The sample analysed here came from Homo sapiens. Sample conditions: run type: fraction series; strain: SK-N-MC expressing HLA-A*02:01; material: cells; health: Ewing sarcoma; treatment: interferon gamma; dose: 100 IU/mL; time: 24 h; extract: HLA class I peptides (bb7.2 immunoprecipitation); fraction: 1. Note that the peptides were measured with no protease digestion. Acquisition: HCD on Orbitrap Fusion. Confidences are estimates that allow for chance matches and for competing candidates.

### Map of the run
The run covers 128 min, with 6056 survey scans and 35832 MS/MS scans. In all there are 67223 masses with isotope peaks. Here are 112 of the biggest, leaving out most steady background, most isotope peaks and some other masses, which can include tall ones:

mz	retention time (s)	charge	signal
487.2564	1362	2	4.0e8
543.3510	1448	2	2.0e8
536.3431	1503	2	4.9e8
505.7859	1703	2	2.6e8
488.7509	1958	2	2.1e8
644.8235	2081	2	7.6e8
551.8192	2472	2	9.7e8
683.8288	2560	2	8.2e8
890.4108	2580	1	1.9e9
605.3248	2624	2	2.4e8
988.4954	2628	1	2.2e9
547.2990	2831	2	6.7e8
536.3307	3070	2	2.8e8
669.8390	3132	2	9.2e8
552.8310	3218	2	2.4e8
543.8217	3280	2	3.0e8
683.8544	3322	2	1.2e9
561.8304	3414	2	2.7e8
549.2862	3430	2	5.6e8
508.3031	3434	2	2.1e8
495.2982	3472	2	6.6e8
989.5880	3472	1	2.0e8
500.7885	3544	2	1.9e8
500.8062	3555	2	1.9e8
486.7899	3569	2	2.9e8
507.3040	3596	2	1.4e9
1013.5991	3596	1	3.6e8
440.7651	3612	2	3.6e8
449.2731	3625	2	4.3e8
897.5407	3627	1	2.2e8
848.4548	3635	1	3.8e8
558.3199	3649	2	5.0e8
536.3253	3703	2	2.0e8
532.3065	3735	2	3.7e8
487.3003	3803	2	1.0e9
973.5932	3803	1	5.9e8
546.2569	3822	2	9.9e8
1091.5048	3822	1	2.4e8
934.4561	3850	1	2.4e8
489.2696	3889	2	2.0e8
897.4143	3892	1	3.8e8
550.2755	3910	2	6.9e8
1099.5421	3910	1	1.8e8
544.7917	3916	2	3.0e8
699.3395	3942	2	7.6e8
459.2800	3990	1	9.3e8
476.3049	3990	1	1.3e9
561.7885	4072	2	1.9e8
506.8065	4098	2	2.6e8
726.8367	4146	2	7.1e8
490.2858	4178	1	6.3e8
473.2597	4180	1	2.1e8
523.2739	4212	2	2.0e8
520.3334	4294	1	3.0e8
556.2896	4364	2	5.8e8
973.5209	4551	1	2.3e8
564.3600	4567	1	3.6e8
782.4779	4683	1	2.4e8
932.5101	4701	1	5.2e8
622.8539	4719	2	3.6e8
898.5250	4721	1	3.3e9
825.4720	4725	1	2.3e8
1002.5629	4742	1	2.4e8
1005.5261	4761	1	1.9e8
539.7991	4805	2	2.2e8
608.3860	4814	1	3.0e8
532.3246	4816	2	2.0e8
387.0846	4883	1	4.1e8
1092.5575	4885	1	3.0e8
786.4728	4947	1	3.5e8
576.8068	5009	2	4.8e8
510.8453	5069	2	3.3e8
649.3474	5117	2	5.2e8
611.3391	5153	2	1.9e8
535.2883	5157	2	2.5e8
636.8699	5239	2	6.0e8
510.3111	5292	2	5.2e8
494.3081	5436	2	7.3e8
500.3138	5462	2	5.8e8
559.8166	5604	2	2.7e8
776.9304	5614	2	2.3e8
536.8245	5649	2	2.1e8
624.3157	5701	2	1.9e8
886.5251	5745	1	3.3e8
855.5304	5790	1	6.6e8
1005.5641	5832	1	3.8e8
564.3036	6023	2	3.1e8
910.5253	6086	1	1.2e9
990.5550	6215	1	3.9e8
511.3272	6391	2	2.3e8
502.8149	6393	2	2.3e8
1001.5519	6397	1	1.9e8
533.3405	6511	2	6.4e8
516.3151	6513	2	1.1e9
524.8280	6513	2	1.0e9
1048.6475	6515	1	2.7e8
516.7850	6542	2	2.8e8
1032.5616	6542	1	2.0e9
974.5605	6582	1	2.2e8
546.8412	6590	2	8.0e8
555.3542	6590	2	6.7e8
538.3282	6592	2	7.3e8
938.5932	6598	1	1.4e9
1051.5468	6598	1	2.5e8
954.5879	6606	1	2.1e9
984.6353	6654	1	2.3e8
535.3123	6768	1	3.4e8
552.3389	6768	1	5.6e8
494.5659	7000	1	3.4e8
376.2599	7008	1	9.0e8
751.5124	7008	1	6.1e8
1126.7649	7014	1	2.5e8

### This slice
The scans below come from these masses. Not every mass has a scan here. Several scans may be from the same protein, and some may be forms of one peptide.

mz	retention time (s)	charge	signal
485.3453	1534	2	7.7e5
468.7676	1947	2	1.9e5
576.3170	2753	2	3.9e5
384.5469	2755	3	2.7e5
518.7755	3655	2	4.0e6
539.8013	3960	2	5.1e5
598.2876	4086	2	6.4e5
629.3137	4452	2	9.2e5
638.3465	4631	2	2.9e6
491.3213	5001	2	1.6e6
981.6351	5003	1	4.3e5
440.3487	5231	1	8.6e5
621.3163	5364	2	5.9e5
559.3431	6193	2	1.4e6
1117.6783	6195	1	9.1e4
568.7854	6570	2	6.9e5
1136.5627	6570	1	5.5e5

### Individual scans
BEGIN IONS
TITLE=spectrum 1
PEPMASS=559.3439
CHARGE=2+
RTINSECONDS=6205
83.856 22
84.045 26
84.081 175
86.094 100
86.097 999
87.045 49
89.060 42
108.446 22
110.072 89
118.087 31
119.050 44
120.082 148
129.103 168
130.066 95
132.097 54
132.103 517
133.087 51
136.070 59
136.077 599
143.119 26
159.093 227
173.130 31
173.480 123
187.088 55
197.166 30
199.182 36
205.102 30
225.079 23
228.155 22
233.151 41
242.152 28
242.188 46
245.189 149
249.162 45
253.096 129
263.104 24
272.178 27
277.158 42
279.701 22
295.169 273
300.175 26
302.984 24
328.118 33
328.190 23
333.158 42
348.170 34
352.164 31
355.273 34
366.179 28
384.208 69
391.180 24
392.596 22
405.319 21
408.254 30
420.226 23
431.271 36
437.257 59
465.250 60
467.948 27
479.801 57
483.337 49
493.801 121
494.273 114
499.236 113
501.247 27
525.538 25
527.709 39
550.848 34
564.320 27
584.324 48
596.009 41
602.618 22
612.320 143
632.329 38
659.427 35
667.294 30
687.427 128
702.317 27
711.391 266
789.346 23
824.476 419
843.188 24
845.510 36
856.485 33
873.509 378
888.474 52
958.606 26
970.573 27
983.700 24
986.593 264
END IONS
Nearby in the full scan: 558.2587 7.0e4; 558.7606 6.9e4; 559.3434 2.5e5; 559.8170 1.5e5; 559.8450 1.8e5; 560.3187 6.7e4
Peak identities: 84.05 Imm-Q-NH3 | 84.08 Imm-K-NH3 | 86.10 Imm-L/I | 120.08 Imm-F | 132.10 y1 | 159.09 Imm-W | 242.19 b2 | 245.19 y2 | 333.16 internal-QGF | 355.27 b3 | 391.18 internal-GFW | 431.27 y3 | 437.26 b7++ | 483.34 b4 | 493.80 b8++ | 659.43 a6 | 687.43 b6 | 845.51 a7 | 856.49 b7-NH3 | 873.51 b7 | 986.59 b8
What it could be:
#1 KLIQGFWLI	0.99
From: Protein ELYS (AHCTF1, Q8WYP5)

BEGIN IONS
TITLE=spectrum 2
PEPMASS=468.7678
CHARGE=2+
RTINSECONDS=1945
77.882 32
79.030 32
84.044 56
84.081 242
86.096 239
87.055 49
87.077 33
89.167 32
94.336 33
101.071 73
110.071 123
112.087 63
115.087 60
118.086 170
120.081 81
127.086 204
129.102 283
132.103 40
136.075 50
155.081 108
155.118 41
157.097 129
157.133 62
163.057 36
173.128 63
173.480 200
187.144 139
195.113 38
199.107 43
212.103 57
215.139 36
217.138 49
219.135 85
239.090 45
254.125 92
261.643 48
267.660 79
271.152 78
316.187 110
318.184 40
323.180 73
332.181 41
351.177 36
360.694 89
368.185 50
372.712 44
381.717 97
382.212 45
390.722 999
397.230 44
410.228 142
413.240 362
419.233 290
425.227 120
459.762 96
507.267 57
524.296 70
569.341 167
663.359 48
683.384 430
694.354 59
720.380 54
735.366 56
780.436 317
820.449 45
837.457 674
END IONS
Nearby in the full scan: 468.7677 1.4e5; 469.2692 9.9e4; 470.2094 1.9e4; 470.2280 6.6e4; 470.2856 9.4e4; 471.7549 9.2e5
Peak identities: 87.06 Imm-N | 112.09 Imm-R-NH3 | 118.09 y1 | 127.09 internal-GP-CO | 129.10 a2 | 155.08 internal-GP | 157.10 b2 | 195.11 internal-PP | 199.11 internal-PT | 212.10 internal-PN | 219.14 y2 | 271.15 internal-NR | 316.19 y3 | 381.72 y7-H2O++ | 382.21 y7-NH3++ | 390.72 y7++ | 410.23 b8++ | 413.24 y4 | 419.23 y8++ | 425.23 internal-GPNR | 459.76 prec-H2O++ | 507.27 b5-NH3 | 524.30 b5 | 569.34 y5 | 663.36 internal-PNRPPT | 683.38 y6 | 780.44 y7 | 837.46 y8
What it could be:
#1 VGPNRPPTV	0.99
From: Mediator of RNA polymerase II transcription subunit 13-like (MED13L, Q71F56)

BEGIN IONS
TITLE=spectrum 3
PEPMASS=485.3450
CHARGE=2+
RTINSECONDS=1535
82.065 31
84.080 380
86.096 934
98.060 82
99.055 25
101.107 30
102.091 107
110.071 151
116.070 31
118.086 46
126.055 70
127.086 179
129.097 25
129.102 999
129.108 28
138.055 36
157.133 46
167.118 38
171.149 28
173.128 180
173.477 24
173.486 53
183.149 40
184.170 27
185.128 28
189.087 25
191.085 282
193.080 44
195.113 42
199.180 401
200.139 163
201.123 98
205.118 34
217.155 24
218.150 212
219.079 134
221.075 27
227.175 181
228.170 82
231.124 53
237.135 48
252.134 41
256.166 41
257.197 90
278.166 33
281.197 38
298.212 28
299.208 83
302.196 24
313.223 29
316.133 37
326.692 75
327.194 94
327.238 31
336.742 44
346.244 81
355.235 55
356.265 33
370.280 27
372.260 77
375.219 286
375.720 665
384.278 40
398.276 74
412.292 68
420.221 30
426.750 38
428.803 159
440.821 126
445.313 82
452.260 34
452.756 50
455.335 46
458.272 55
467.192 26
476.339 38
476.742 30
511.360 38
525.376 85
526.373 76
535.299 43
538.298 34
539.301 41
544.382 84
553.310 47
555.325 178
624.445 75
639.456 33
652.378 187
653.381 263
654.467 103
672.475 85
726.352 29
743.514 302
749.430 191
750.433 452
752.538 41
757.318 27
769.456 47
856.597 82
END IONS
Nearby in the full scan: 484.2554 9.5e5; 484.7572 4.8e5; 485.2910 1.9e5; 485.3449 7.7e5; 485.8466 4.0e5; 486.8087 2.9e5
Peak identities: 84.08 Imm-K-NH3 | 86.10 Imm-L/I | 101.11 Imm-K | 199.18 a2 | 200.14 y2-H2O | 201.12 y2-NH3 | 218.15 y2 | 227.18 b2 | 298.21 b3 | 299.21 internal-AKV | 313.22 internal-LAK | 327.24 internal-KVV | 336.74 y6++ | 346.24 y3 | 356.27 internal-VKK | 372.26 y7++ | 398.28 internal-AKVV | 412.29 internal-LAKV | 428.80 y8++ | 440.82 b8++ | 445.31 y4 | 455.34 internal-KVVK | 476.34 prec-H2O++ | 525.38 b5 | 544.38 y5 | 624.45 b6 | 672.48 y6 | 743.51 y7 | 752.54 b7 | 856.60 y8
What it could be:
#1 ILAKVVKKA	0.99
From: Protein MMS22-like (MMS22L, Q6ZRQ5)
Probable co-eluting peptide: M[+15.9949]APPPPRSV, charge 2, m/z 484.26; its peaks: 118.09 y1 | 205.12 y2 | 219.08 b2 | 316.13 b3 | 458.27 y4 | 555.33 y5 | 652.38 y6 | 749.43 y7

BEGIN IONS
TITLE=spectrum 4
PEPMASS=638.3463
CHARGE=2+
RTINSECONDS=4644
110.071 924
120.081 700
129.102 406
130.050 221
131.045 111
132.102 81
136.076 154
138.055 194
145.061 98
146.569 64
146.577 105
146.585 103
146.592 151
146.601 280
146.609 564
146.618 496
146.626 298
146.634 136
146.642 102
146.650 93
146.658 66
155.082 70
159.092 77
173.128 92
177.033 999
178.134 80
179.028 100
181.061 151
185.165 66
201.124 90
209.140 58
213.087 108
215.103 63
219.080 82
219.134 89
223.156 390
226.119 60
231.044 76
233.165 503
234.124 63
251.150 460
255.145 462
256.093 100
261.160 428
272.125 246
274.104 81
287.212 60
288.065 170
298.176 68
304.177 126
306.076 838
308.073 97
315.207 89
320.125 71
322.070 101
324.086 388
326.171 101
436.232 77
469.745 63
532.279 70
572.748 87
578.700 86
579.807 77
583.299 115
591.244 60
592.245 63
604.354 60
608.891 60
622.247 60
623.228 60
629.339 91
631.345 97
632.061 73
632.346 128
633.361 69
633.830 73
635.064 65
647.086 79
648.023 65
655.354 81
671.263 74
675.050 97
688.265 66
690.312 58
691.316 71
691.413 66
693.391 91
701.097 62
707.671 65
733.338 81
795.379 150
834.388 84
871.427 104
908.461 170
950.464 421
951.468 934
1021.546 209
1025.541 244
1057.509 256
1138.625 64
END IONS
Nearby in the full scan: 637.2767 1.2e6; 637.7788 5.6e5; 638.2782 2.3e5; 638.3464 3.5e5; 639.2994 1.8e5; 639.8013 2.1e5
Peak identities: 110.07 Imm-H | 120.08 Imm-F | 223.16 a2 | 251.15 b2 | 255.15 y2 | 304.18 b3-H2O | 326.17 internal-PDI | 436.23 b4 | 579.81 b10++ | 583.30 b5 | 629.34 prec-H2O++ | 693.39 y6 | 795.38 b7 | 908.46 b8 | 1021.55 b9 | 1025.54 y9 | 1138.63 y10
What it could be:
#1 HLANFPDIIHV	0.99
From: Sorting nexin-18 (SNX18, Q96RF0)

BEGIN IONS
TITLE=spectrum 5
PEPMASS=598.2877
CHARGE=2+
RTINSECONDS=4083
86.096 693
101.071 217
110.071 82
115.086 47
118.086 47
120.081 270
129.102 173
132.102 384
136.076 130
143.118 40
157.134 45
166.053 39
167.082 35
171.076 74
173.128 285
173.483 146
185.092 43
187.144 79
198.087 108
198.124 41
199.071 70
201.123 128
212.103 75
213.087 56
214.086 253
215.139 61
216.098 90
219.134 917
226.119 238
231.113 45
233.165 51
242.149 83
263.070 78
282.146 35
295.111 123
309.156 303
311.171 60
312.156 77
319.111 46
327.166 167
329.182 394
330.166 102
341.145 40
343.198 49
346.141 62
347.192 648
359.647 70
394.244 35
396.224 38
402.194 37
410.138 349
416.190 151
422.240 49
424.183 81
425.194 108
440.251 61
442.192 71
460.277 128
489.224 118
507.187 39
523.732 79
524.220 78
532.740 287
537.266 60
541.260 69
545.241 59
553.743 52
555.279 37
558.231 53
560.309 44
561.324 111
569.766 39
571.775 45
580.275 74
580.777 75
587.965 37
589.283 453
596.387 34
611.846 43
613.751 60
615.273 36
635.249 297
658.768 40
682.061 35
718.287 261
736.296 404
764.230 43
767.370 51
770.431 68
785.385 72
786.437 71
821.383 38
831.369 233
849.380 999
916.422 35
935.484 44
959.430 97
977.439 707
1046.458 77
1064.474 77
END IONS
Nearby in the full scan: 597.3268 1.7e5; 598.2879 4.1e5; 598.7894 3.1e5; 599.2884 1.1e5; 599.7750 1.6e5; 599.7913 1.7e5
Peak identities: 86.10 Imm-L/I | 101.07 Imm-Q | 120.08 Imm-F | 132.10 y1 | 185.09 internal-DP-CO | 187.14 internal-TI-CO | 198.09 internal-QS-H2O | 198.12 internal-PQ-CO | 201.12 y2-H2O | 213.09 internal-DP | 215.14 internal-TI | 216.10 internal-QS | 219.13 y2 | 226.12 internal-PQ | 231.11 b2-CH4SO | 242.15 internal-IQ | 263.07 internal-M[+15.9949]D | 295.11 b2 | 309.16 internal-PQT-H2O | 327.17 internal-PQT | 329.18 y3-H2O | 330.17 y3-NH3 | 341.15 internal-DPQ | 343.20 internal-QTI | 346.14 b3-CH4SO | 347.19 y3 | 410.14 b3 | 440.25 internal-PQTI | 442.19 internal-DPQT | 460.28 y4 | 507.19 b4 | 561.32 y5 | 589.28 prec-H2O++ | 635.25 b5 | 718.29 b6-H2O | 736.30 b6 | 785.39 b7-CH4SO | 786.44 y7 | 821.38 a7 | 831.37 b7-H2O | 849.38 b7 | 959.43 b8-H2O | 977.44 b8 | 1046.46 b9-H2O | 1064.47 b9
What it could be:
#1 FM[+15.9949]DPQTIQSI	0.99
From: Protein ELYS (AHCTF1, Q8WYP5)

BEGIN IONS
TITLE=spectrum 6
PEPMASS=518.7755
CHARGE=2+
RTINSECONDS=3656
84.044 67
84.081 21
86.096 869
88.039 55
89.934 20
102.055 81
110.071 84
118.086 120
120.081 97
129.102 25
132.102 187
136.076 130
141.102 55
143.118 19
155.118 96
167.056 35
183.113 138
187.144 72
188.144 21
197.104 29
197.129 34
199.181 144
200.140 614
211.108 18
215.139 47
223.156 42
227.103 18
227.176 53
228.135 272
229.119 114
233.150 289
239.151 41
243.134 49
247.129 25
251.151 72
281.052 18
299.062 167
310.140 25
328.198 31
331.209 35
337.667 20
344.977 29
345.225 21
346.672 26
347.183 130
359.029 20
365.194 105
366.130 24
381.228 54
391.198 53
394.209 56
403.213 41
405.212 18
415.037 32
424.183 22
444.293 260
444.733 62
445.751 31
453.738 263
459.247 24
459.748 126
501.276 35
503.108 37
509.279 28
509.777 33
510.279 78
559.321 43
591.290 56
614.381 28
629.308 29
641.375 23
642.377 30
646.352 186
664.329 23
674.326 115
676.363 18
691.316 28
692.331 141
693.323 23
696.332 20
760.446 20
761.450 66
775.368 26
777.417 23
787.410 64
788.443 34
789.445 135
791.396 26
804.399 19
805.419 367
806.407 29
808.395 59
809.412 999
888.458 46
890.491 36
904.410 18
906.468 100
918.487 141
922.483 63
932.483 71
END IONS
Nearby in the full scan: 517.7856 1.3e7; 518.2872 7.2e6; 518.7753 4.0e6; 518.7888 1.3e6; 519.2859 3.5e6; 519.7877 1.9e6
Peak identities: 86.10 Imm-L/I | 88.04 Imm-D | 132.10 y1 | 136.08 Imm-Y | 200.14 a2 | 211.11 b2-NH3 | 228.14 b2 | 328.20 y3-NH3 | 345.23 y3 | 366.13 internal-YSD | 391.20 b3 | 405.21 y7++ | 444.29 y4 | 559.32 y5 | 646.35 y6 | 664.33 a6 | 692.33 b6 | 809.41 y7
What it could be:
#1 NIYSDVRGL	0.99
From: Protein ELYS (AHCTF1, Q8WYP5)
Probable co-eluting peptide: HLNPETITI, charge 2, m/z 519.29; its peaks: 233.15 y2 | 251.15 b2 | 365.19 b3 | 591.29 b5 | 805.42 b7 | 906.47 b8

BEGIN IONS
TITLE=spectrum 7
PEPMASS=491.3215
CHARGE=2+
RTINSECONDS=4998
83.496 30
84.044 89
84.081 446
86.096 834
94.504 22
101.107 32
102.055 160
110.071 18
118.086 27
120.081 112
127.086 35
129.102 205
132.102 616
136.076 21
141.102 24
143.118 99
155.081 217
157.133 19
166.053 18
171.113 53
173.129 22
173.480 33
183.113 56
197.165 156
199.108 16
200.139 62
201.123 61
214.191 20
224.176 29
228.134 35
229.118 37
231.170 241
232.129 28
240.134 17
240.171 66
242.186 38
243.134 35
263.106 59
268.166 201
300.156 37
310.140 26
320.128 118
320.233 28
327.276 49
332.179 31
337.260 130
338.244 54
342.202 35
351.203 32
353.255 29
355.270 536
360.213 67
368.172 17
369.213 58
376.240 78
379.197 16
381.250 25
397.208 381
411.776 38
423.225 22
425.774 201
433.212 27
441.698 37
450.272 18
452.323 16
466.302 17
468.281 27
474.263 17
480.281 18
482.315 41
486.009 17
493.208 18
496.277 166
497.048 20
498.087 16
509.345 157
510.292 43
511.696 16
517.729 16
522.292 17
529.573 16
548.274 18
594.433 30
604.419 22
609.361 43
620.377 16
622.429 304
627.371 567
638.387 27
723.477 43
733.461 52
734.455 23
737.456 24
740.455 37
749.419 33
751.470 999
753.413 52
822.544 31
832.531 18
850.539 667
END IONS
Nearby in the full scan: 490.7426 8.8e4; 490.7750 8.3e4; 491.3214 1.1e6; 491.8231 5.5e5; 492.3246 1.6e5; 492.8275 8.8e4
Peak identities: 84.04 Imm-E-H2O | 84.08 Imm-K-NH3 | 86.10 Imm-L/I | 101.11 a1 | 102.06 Imm-E | 127.09 internal-PG-CO | 132.10 y1 | 143.12 internal-GI-CO | 155.08 internal-PG | 171.11 internal-GI | 201.12 internal-EV-CO | 214.19 a2 | 224.18 b2-H2O | 229.12 internal-EV | 231.17 y2 | 242.19 b2 | 243.13 internal-IE | 268.17 internal-LPG | 300.16 internal-GIE | 327.28 a3 | 337.26 b3-H2O | 338.24 b3-NH3 | 342.20 y3-H2O | 355.27 b3 | 360.21 y3 | 376.24 b7++ | 381.25 internal-LLPG | 397.21 internal-PGIE | 425.77 b8++ | 452.32 b4 | 482.32 prec-H2O++ | 496.28 internal-PGIEV | 509.35 b5 | 594.43 a6 | 604.42 b6-H2O | 609.36 y6-H2O | 622.43 b6 | 627.37 y6 | 723.48 a7 | 733.46 b7-H2O | 740.46 y7 | 751.47 b7 | 822.54 a8 | 832.53 b8-H2O | 850.54 b8
What it could be:
#1 KLLPGIEVL	0.99
From: Protein O-GlcNAcase (OGA, O60502)

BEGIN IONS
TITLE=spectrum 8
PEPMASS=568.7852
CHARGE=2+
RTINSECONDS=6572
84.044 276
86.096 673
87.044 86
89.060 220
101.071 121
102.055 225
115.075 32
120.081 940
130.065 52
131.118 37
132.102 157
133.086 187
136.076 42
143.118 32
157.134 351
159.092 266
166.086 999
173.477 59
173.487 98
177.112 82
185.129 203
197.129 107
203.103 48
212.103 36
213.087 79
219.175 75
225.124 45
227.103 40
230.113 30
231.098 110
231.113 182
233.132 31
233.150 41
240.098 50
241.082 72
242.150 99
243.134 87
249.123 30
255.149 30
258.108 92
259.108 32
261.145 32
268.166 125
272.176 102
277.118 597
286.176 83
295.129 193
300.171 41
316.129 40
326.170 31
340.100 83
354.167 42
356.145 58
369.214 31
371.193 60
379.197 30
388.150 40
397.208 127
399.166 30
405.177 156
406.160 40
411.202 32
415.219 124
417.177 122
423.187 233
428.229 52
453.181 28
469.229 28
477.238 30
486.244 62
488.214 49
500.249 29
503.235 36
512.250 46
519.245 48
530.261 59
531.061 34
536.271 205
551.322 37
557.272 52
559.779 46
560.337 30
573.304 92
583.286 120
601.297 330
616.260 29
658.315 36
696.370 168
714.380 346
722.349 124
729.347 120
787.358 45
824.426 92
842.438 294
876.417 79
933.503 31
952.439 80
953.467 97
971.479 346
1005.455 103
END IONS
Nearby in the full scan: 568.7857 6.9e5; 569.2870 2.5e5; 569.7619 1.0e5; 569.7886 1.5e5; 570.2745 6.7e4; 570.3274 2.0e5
Peak identities: 84.04 Imm-E-H2O | 86.10 Imm-L/I | 101.07 Imm-Q | 102.06 Imm-E | 120.08 Imm-F | 157.13 a2 | 159.09 Imm-W | 166.09 y1 | 185.13 b2 | 203.10 internal-TE-CO | 213.09 internal-TE-H2O | 230.11 internal-QE-CO | 231.10 internal-TE | 240.10 internal-QE-H2O | 242.15 internal-LQ | 258.11 internal-QE | 268.17 b3-H2O | 272.18 internal-WL-CO | 277.12 y2-H2O | 286.18 b3 | 295.13 y2 | 300.17 internal-WL | 316.13 internal-EW | 371.19 internal-LQE | 397.21 b4-H2O | 399.17 internal-TEW-H2O | 405.18 y3-H2O | 406.16 y3-NH3 | 415.22 b4 | 417.18 internal-TEW | 423.19 y3 | 428.23 internal-WLQ | 519.25 y4-NH3 | 530.26 internal-LTEW | 536.27 y4 | 557.27 internal-EWLQ | 559.78 prec-H2O++ | 573.30 a5 | 583.29 b5-H2O | 601.30 b5 | 696.37 b6-H2O | 714.38 b6 | 722.35 y5 | 824.43 b7-H2O | 842.44 b7 | 952.44 y7 | 953.47 b8-H2O | 971.48 b8
What it could be:
#1 ALTEWLQEF	0.99
From: Protein O-GlcNAcase (OGA, O60502)

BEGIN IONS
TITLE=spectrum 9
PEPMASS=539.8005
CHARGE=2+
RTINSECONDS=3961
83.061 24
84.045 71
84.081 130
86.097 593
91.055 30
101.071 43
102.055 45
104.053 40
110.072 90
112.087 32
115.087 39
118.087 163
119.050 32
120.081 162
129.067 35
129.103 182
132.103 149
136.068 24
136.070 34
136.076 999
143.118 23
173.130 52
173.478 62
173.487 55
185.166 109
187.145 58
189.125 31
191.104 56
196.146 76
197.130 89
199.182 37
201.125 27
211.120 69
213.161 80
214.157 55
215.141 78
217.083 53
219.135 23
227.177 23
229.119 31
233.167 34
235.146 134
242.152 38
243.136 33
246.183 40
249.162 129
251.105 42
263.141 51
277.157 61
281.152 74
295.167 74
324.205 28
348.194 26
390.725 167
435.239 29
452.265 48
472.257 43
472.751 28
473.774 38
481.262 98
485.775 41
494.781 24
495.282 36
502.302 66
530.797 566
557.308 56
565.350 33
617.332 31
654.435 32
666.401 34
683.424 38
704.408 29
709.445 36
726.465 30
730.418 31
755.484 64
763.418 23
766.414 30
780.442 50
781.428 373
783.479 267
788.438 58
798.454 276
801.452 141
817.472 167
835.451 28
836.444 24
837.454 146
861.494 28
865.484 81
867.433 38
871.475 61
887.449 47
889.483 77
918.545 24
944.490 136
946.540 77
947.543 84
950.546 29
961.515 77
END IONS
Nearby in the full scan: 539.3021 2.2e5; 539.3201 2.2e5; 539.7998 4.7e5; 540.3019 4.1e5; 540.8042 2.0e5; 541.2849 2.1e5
Peak identities: 84.05 Imm-Q-NH3 | 86.10 Imm-L/I | 101.07 a1 | 112.09 Imm-R-NH3 | 118.09 y1 | 136.08 Imm-Y | 187.15 internal-LT-CO | 197.13 internal-LT-H2O | 214.16 a2 | 215.14 internal-LT | 217.08 internal-TD | 242.15 b2 | 263.14 y2-H2O | 281.15 y2 | 390.73 b7-H2O++ | 452.27 b4-NH3 | 472.26 b8-H2O++ | 472.75 b8-NH3++ | 481.26 b8++ | 530.80 prec-H2O++ | 565.35 b5-NH3 | 666.40 b6-NH3 | 683.42 b6 | 766.41 y6 | 780.44 b7-H2O | 781.43 b7-NH3 | 798.45 b7 | 837.45 y7 | 944.49 b8-NH3 | 950.55 y8 | 961.52 b8
What it could be:
#1 QLARLTDYV	0.99
From: COP9 signalosome complex subunit 8 (COPS8, Q99627)

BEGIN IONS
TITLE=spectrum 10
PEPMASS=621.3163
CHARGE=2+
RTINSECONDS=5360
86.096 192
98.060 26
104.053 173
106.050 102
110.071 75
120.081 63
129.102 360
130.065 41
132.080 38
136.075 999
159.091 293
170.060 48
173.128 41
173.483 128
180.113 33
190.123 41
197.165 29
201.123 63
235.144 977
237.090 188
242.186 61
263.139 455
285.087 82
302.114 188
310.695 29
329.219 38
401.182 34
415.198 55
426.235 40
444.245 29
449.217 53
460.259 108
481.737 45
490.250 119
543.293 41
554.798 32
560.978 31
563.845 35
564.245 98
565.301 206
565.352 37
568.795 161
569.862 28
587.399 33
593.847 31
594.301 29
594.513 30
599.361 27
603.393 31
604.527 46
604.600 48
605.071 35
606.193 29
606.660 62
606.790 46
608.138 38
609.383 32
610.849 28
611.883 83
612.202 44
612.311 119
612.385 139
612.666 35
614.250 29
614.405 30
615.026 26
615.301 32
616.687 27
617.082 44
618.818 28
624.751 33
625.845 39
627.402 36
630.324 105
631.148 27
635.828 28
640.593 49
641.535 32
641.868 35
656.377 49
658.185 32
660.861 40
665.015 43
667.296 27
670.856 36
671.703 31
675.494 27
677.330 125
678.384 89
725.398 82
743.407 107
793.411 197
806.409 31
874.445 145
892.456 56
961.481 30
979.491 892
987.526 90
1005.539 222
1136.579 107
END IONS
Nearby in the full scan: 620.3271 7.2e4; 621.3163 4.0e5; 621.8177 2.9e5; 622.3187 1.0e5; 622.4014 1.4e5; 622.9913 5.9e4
Peak identities: 86.10 Imm-L/I | 104.05 Imm-M | 106.05 y1 | 136.08 Imm-Y | 159.09 Imm-W | 173.13 internal-SI-CO | 201.12 internal-SI | 235.14 a2 | 237.09 y2 | 242.19 internal-IK | 263.14 b2 | 302.11 internal-WD | 329.22 internal-IKS | 401.18 internal-VWD | 415.20 internal-WDI | 444.25 internal-DIKS | 449.22 b3 | 460.26 internal-KSIM | 481.74 y8-NH3++ | 490.25 y8++ | 543.29 internal-WDIK | 564.25 b4 | 565.30 y5 | 568.80 b9++ | 612.31 prec-H2O++ | 677.33 b5 | 678.38 y6 | 793.41 y7 | 874.45 b7-H2O | 892.46 b7 | 961.48 y8-H2O | 979.49 y8 | 987.53 b8-H2O | 1005.54 b8 | 1136.58 b9
What it could be:
#1 YVWDIKSIMS	0.99
From: Protein O-GlcNAcase (OGA, O60502)

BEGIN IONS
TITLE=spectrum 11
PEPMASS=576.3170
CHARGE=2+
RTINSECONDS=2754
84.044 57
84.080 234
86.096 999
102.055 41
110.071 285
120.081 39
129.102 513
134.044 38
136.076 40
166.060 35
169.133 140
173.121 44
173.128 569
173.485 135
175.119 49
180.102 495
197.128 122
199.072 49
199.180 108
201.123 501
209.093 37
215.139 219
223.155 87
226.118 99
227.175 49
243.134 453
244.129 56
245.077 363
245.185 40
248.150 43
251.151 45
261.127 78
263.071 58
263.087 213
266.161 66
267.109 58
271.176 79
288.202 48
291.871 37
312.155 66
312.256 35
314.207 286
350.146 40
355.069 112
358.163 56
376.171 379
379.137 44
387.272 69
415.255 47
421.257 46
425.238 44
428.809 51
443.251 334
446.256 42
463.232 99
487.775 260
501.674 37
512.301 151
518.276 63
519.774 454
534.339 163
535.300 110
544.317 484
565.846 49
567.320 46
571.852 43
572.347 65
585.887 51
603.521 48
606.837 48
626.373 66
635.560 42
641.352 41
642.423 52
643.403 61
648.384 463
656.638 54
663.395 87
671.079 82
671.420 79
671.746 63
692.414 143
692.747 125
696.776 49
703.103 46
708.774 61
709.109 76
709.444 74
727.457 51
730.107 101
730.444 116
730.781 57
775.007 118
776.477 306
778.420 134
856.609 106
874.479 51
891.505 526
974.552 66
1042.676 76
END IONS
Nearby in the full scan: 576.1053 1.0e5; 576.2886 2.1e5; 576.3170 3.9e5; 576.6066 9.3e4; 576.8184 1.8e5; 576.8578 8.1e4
Peak identities: 84.08 Imm-K-NH3 | 86.10 Imm-L/I | 120.08 Imm-F | 197.13 b2-CH4SO | 261.13 b2 | 271.18 y2-NH3 | 288.20 y2 | 312.16 b3-CH4SO | 387.27 y3 | 446.26 y7++ | 487.78 y8-CH4SO++ | 519.77 y8++ | 534.34 y4 | 544.32 prec-CH4SO++ | 648.38 y5 | 776.48 y6 | 874.48 y7-NH3 | 891.51 y7
What it could be:
#1 LM[+15.9949]DKNFVRI	0.99
From: Mediator of RNA polymerase II transcription subunit 13-like (MED13L, Q71F56)

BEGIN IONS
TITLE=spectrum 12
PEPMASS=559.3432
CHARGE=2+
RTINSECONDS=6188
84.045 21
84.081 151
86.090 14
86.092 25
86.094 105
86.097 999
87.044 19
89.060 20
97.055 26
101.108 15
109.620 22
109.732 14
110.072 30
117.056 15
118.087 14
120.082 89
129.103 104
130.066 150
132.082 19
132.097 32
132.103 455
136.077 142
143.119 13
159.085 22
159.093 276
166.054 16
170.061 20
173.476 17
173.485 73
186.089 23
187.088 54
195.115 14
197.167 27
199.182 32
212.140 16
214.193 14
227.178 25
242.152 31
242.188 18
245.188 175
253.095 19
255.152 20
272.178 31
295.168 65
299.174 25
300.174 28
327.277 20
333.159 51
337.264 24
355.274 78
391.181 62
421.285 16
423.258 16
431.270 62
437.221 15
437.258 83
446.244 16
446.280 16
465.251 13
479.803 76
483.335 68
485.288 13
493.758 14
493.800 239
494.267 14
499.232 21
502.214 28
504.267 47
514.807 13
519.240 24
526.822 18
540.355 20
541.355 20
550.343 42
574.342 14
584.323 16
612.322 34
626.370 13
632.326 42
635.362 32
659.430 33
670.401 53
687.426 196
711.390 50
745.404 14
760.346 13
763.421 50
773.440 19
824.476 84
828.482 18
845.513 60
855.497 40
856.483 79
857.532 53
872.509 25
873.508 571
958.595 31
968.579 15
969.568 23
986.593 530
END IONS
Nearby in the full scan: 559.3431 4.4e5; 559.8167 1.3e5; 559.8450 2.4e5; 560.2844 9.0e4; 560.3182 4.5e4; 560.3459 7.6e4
The same precursor as scan 1 and at about the same time. The peaks in common include scan 1's b6, b7, b7++, b8, b8++, y1, y2 and y3.
Peak identities: 84.05 Imm-Q-NH3 | 84.08 Imm-K-NH3 | 86.10 Imm-L/I | 101.11 a1 | 120.08 Imm-F | 132.10 y1 | 159.09 Imm-W | 186.09 internal-QG | 214.19 a2 | 227.18 y2-H2O | 242.15 internal-IQ | 242.19 b2 | 245.19 y2 | 272.18 internal-WL-CO | 299.17 internal-IQG | 300.17 internal-WL | 327.28 a3 | 333.16 internal-QGF | 337.26 b3-H2O | 355.27 b3 | 391.18 internal-GFW | 431.27 y3 | 437.26 b7++ | 446.24 internal-IQGF | 483.34 b4 | 485.29 b8-NH3++ | 493.80 b8++ | 504.27 internal-GFWL | 519.24 internal-QGFW | 540.36 b5 | 550.34 prec-H2O++ | 635.36 y5 | 659.43 a6 | 670.40 b6-NH3 | 687.43 b6 | 763.42 y6 | 845.51 a7 | 855.50 b7-H2O | 856.48 b7-NH3 | 873.51 b7 | 958.60 a8 | 968.58 b8-H2O | 969.57 b8-NH3 | 986.59 b8
What it could be:
#1 KLIQGFWLI	0.99
From: Protein ELYS (AHCTF1, Q8WYP5)

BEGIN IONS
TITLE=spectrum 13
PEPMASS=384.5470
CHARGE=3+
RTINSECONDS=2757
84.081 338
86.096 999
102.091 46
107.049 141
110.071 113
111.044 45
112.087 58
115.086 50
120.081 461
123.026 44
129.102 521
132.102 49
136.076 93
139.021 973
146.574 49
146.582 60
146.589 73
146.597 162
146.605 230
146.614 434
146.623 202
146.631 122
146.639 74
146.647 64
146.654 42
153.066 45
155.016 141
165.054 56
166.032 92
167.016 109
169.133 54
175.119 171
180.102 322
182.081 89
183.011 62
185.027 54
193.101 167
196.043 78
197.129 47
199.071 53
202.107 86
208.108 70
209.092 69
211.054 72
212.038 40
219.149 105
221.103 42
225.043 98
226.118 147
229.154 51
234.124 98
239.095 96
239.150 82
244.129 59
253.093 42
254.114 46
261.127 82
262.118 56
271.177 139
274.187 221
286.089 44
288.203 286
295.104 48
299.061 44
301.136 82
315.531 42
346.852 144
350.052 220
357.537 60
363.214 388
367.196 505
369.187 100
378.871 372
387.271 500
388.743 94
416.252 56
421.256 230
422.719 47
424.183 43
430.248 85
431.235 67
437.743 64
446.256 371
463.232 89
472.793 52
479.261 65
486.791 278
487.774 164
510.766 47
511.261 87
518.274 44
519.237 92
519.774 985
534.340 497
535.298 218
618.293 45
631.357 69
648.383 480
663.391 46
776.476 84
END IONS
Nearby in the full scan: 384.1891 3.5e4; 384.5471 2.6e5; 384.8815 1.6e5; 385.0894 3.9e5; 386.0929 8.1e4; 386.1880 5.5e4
The same neutral mass as scan 11, in a different charge state and at about the same time. The peaks in common include scan 11's b2, y2, y3, y4, y5, y6, y7++ and y8++.
Peak identities: 84.08 Imm-K-NH3 | 86.10 Imm-L/I | 112.09 Imm-R-NH3 | 120.08 Imm-F | 132.10 y1 | 197.13 b2-CH4SO | 261.13 b2 | 271.18 y2-NH3 | 288.20 y2 | 301.14 b5-NH3++ | 346.85 y8+++ | 363.21 prec-CH4SO+++ | 378.87 prec-NH3+++ | 387.27 y3 | 388.74 y6++ | 437.74 y7-NH3++ | 446.26 y7++ | 487.77 y8-CH4SO++ | 510.77 b8++ | 511.26 y8-NH3++ | 519.77 y8++ | 534.34 y4 | 618.29 b5 | 631.36 y5-NH3 | 648.38 y5 | 776.48 y6
What it could be:
#1 LM[+15.9949]DKNFVRI	0.99
From: Mediator of RNA polymerase II transcription subunit 13-like (MED13L, Q71F56)

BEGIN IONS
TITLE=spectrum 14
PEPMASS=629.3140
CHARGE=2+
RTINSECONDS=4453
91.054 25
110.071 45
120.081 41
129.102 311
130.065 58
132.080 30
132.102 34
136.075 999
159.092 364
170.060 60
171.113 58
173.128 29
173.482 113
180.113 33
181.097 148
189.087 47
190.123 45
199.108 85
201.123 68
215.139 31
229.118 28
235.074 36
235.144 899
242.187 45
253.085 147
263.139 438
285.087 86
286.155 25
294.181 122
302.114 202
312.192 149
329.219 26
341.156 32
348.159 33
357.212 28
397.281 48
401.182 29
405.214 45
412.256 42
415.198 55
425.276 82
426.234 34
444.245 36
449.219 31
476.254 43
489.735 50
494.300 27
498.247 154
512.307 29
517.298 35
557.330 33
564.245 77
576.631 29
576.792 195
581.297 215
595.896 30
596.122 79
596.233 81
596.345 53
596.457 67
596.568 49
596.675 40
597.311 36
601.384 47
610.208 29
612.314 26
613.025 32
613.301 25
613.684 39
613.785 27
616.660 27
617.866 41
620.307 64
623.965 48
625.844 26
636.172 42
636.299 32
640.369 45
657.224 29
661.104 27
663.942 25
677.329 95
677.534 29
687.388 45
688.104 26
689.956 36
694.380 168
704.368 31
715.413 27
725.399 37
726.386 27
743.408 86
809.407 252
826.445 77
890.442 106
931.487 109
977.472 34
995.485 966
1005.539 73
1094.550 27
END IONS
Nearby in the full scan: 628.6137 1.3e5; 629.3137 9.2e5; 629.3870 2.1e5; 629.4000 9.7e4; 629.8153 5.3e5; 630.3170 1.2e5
Relative to scan 10, the neutral mass is about 16.00 Da heavier. The peaks in common include scan 10's b2, b3, b4, b5 and b8. Shifted by that mass, divided by the ion's charge: scan 10's b9++ to 576.79, y2 to 253.09, y5 to 581.30, y6 to 694.38, y7 to 809.41.
Peak identities: 136.08 Imm-Y | 159.09 Imm-W | 173.13 internal-SI-CO | 189.09 y2-CH4SO | 201.12 internal-SI | 229.12 internal-DI | 235.07 y2-H2O | 235.14 a2 | 242.19 internal-IK | 253.09 y2 | 263.14 b2 | 286.16 internal-VW | 302.11 internal-WD | 329.22 internal-IKS | 348.16 y3-H2O | 357.21 internal-DIK | 401.18 internal-VWD | 415.20 internal-WDI | 444.25 internal-DIKS | 449.22 b3 | 476.25 internal-KSIM[+15.9949] | 489.74 y8-NH3++ | 498.25 y8++ | 517.30 y5-CH4SO | 564.25 b4 | 576.79 b9++ | 581.30 y5 | 597.31 prec-CH4SO++ | 620.31 prec-H2O++ | 677.33 b5 | 694.38 y6 | 809.41 y7 | 931.49 y8-CH4SO | 977.47 y8-H2O | 995.49 y8 | 1005.54 b8 | 1094.55 y9
What it could be:
#1 YVWDIKSIM[+15.9949]S	0.99
From: Protein O-GlcNAcase (OGA, O60502)

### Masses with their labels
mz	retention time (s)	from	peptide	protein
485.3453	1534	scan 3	ILAKVVKKA	MMS22L
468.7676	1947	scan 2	VGPNRPPTV	MED13L
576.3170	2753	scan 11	LM[+15.9949]DKNFVRI	MED13L
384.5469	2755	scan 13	LM[+15.9949]DKNFVRI	MED13L
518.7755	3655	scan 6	NIYSDVRGL	AHCTF1
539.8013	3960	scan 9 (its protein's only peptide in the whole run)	QLARLTDYV	COPS8 (rests on one peptide)
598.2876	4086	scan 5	FM[+15.9949]DPQTIQSI	AHCTF1
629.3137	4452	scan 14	YVWDIKSIM[+15.9949]S	OGA
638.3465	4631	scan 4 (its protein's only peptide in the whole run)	HLANFPDIIHV	SNX18 (rests on one peptide)
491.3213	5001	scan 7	KLLPGIEVL	OGA
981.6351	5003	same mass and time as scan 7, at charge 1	KLLPGIEVL	OGA
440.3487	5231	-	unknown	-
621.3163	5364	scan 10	YVWDIKSIMS	OGA
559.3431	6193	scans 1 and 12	KLIQGFWLI	AHCTF1
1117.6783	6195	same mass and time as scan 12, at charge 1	KLIQGFWLI	AHCTF1
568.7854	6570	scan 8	ALTEWLQEF	OGA
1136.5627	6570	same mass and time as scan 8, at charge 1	ALTEWLQEF	OGA

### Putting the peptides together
- Scans 1, 5, 6 and 12: 3 peptides of Protein ELYS (AHCTF1, Q8WYP5). These scans cover residues 612-621, 810-818 and 1788-1796 of its 2266 residues.
- Scans 2, 11 and 13: 2 peptides of Mediator of RNA polymerase II transcription subunit 13-like (MED13L, Q71F56). These scans cover residues 134-142 and 436-444 of its 2210 residues.
- Scans 7, 8, 10 and 14: 3 peptides of Protein O-GlcNAcase (OGA, O60502). These scans cover residues 240-248, 383-391 and 643-652 of its 916 residues.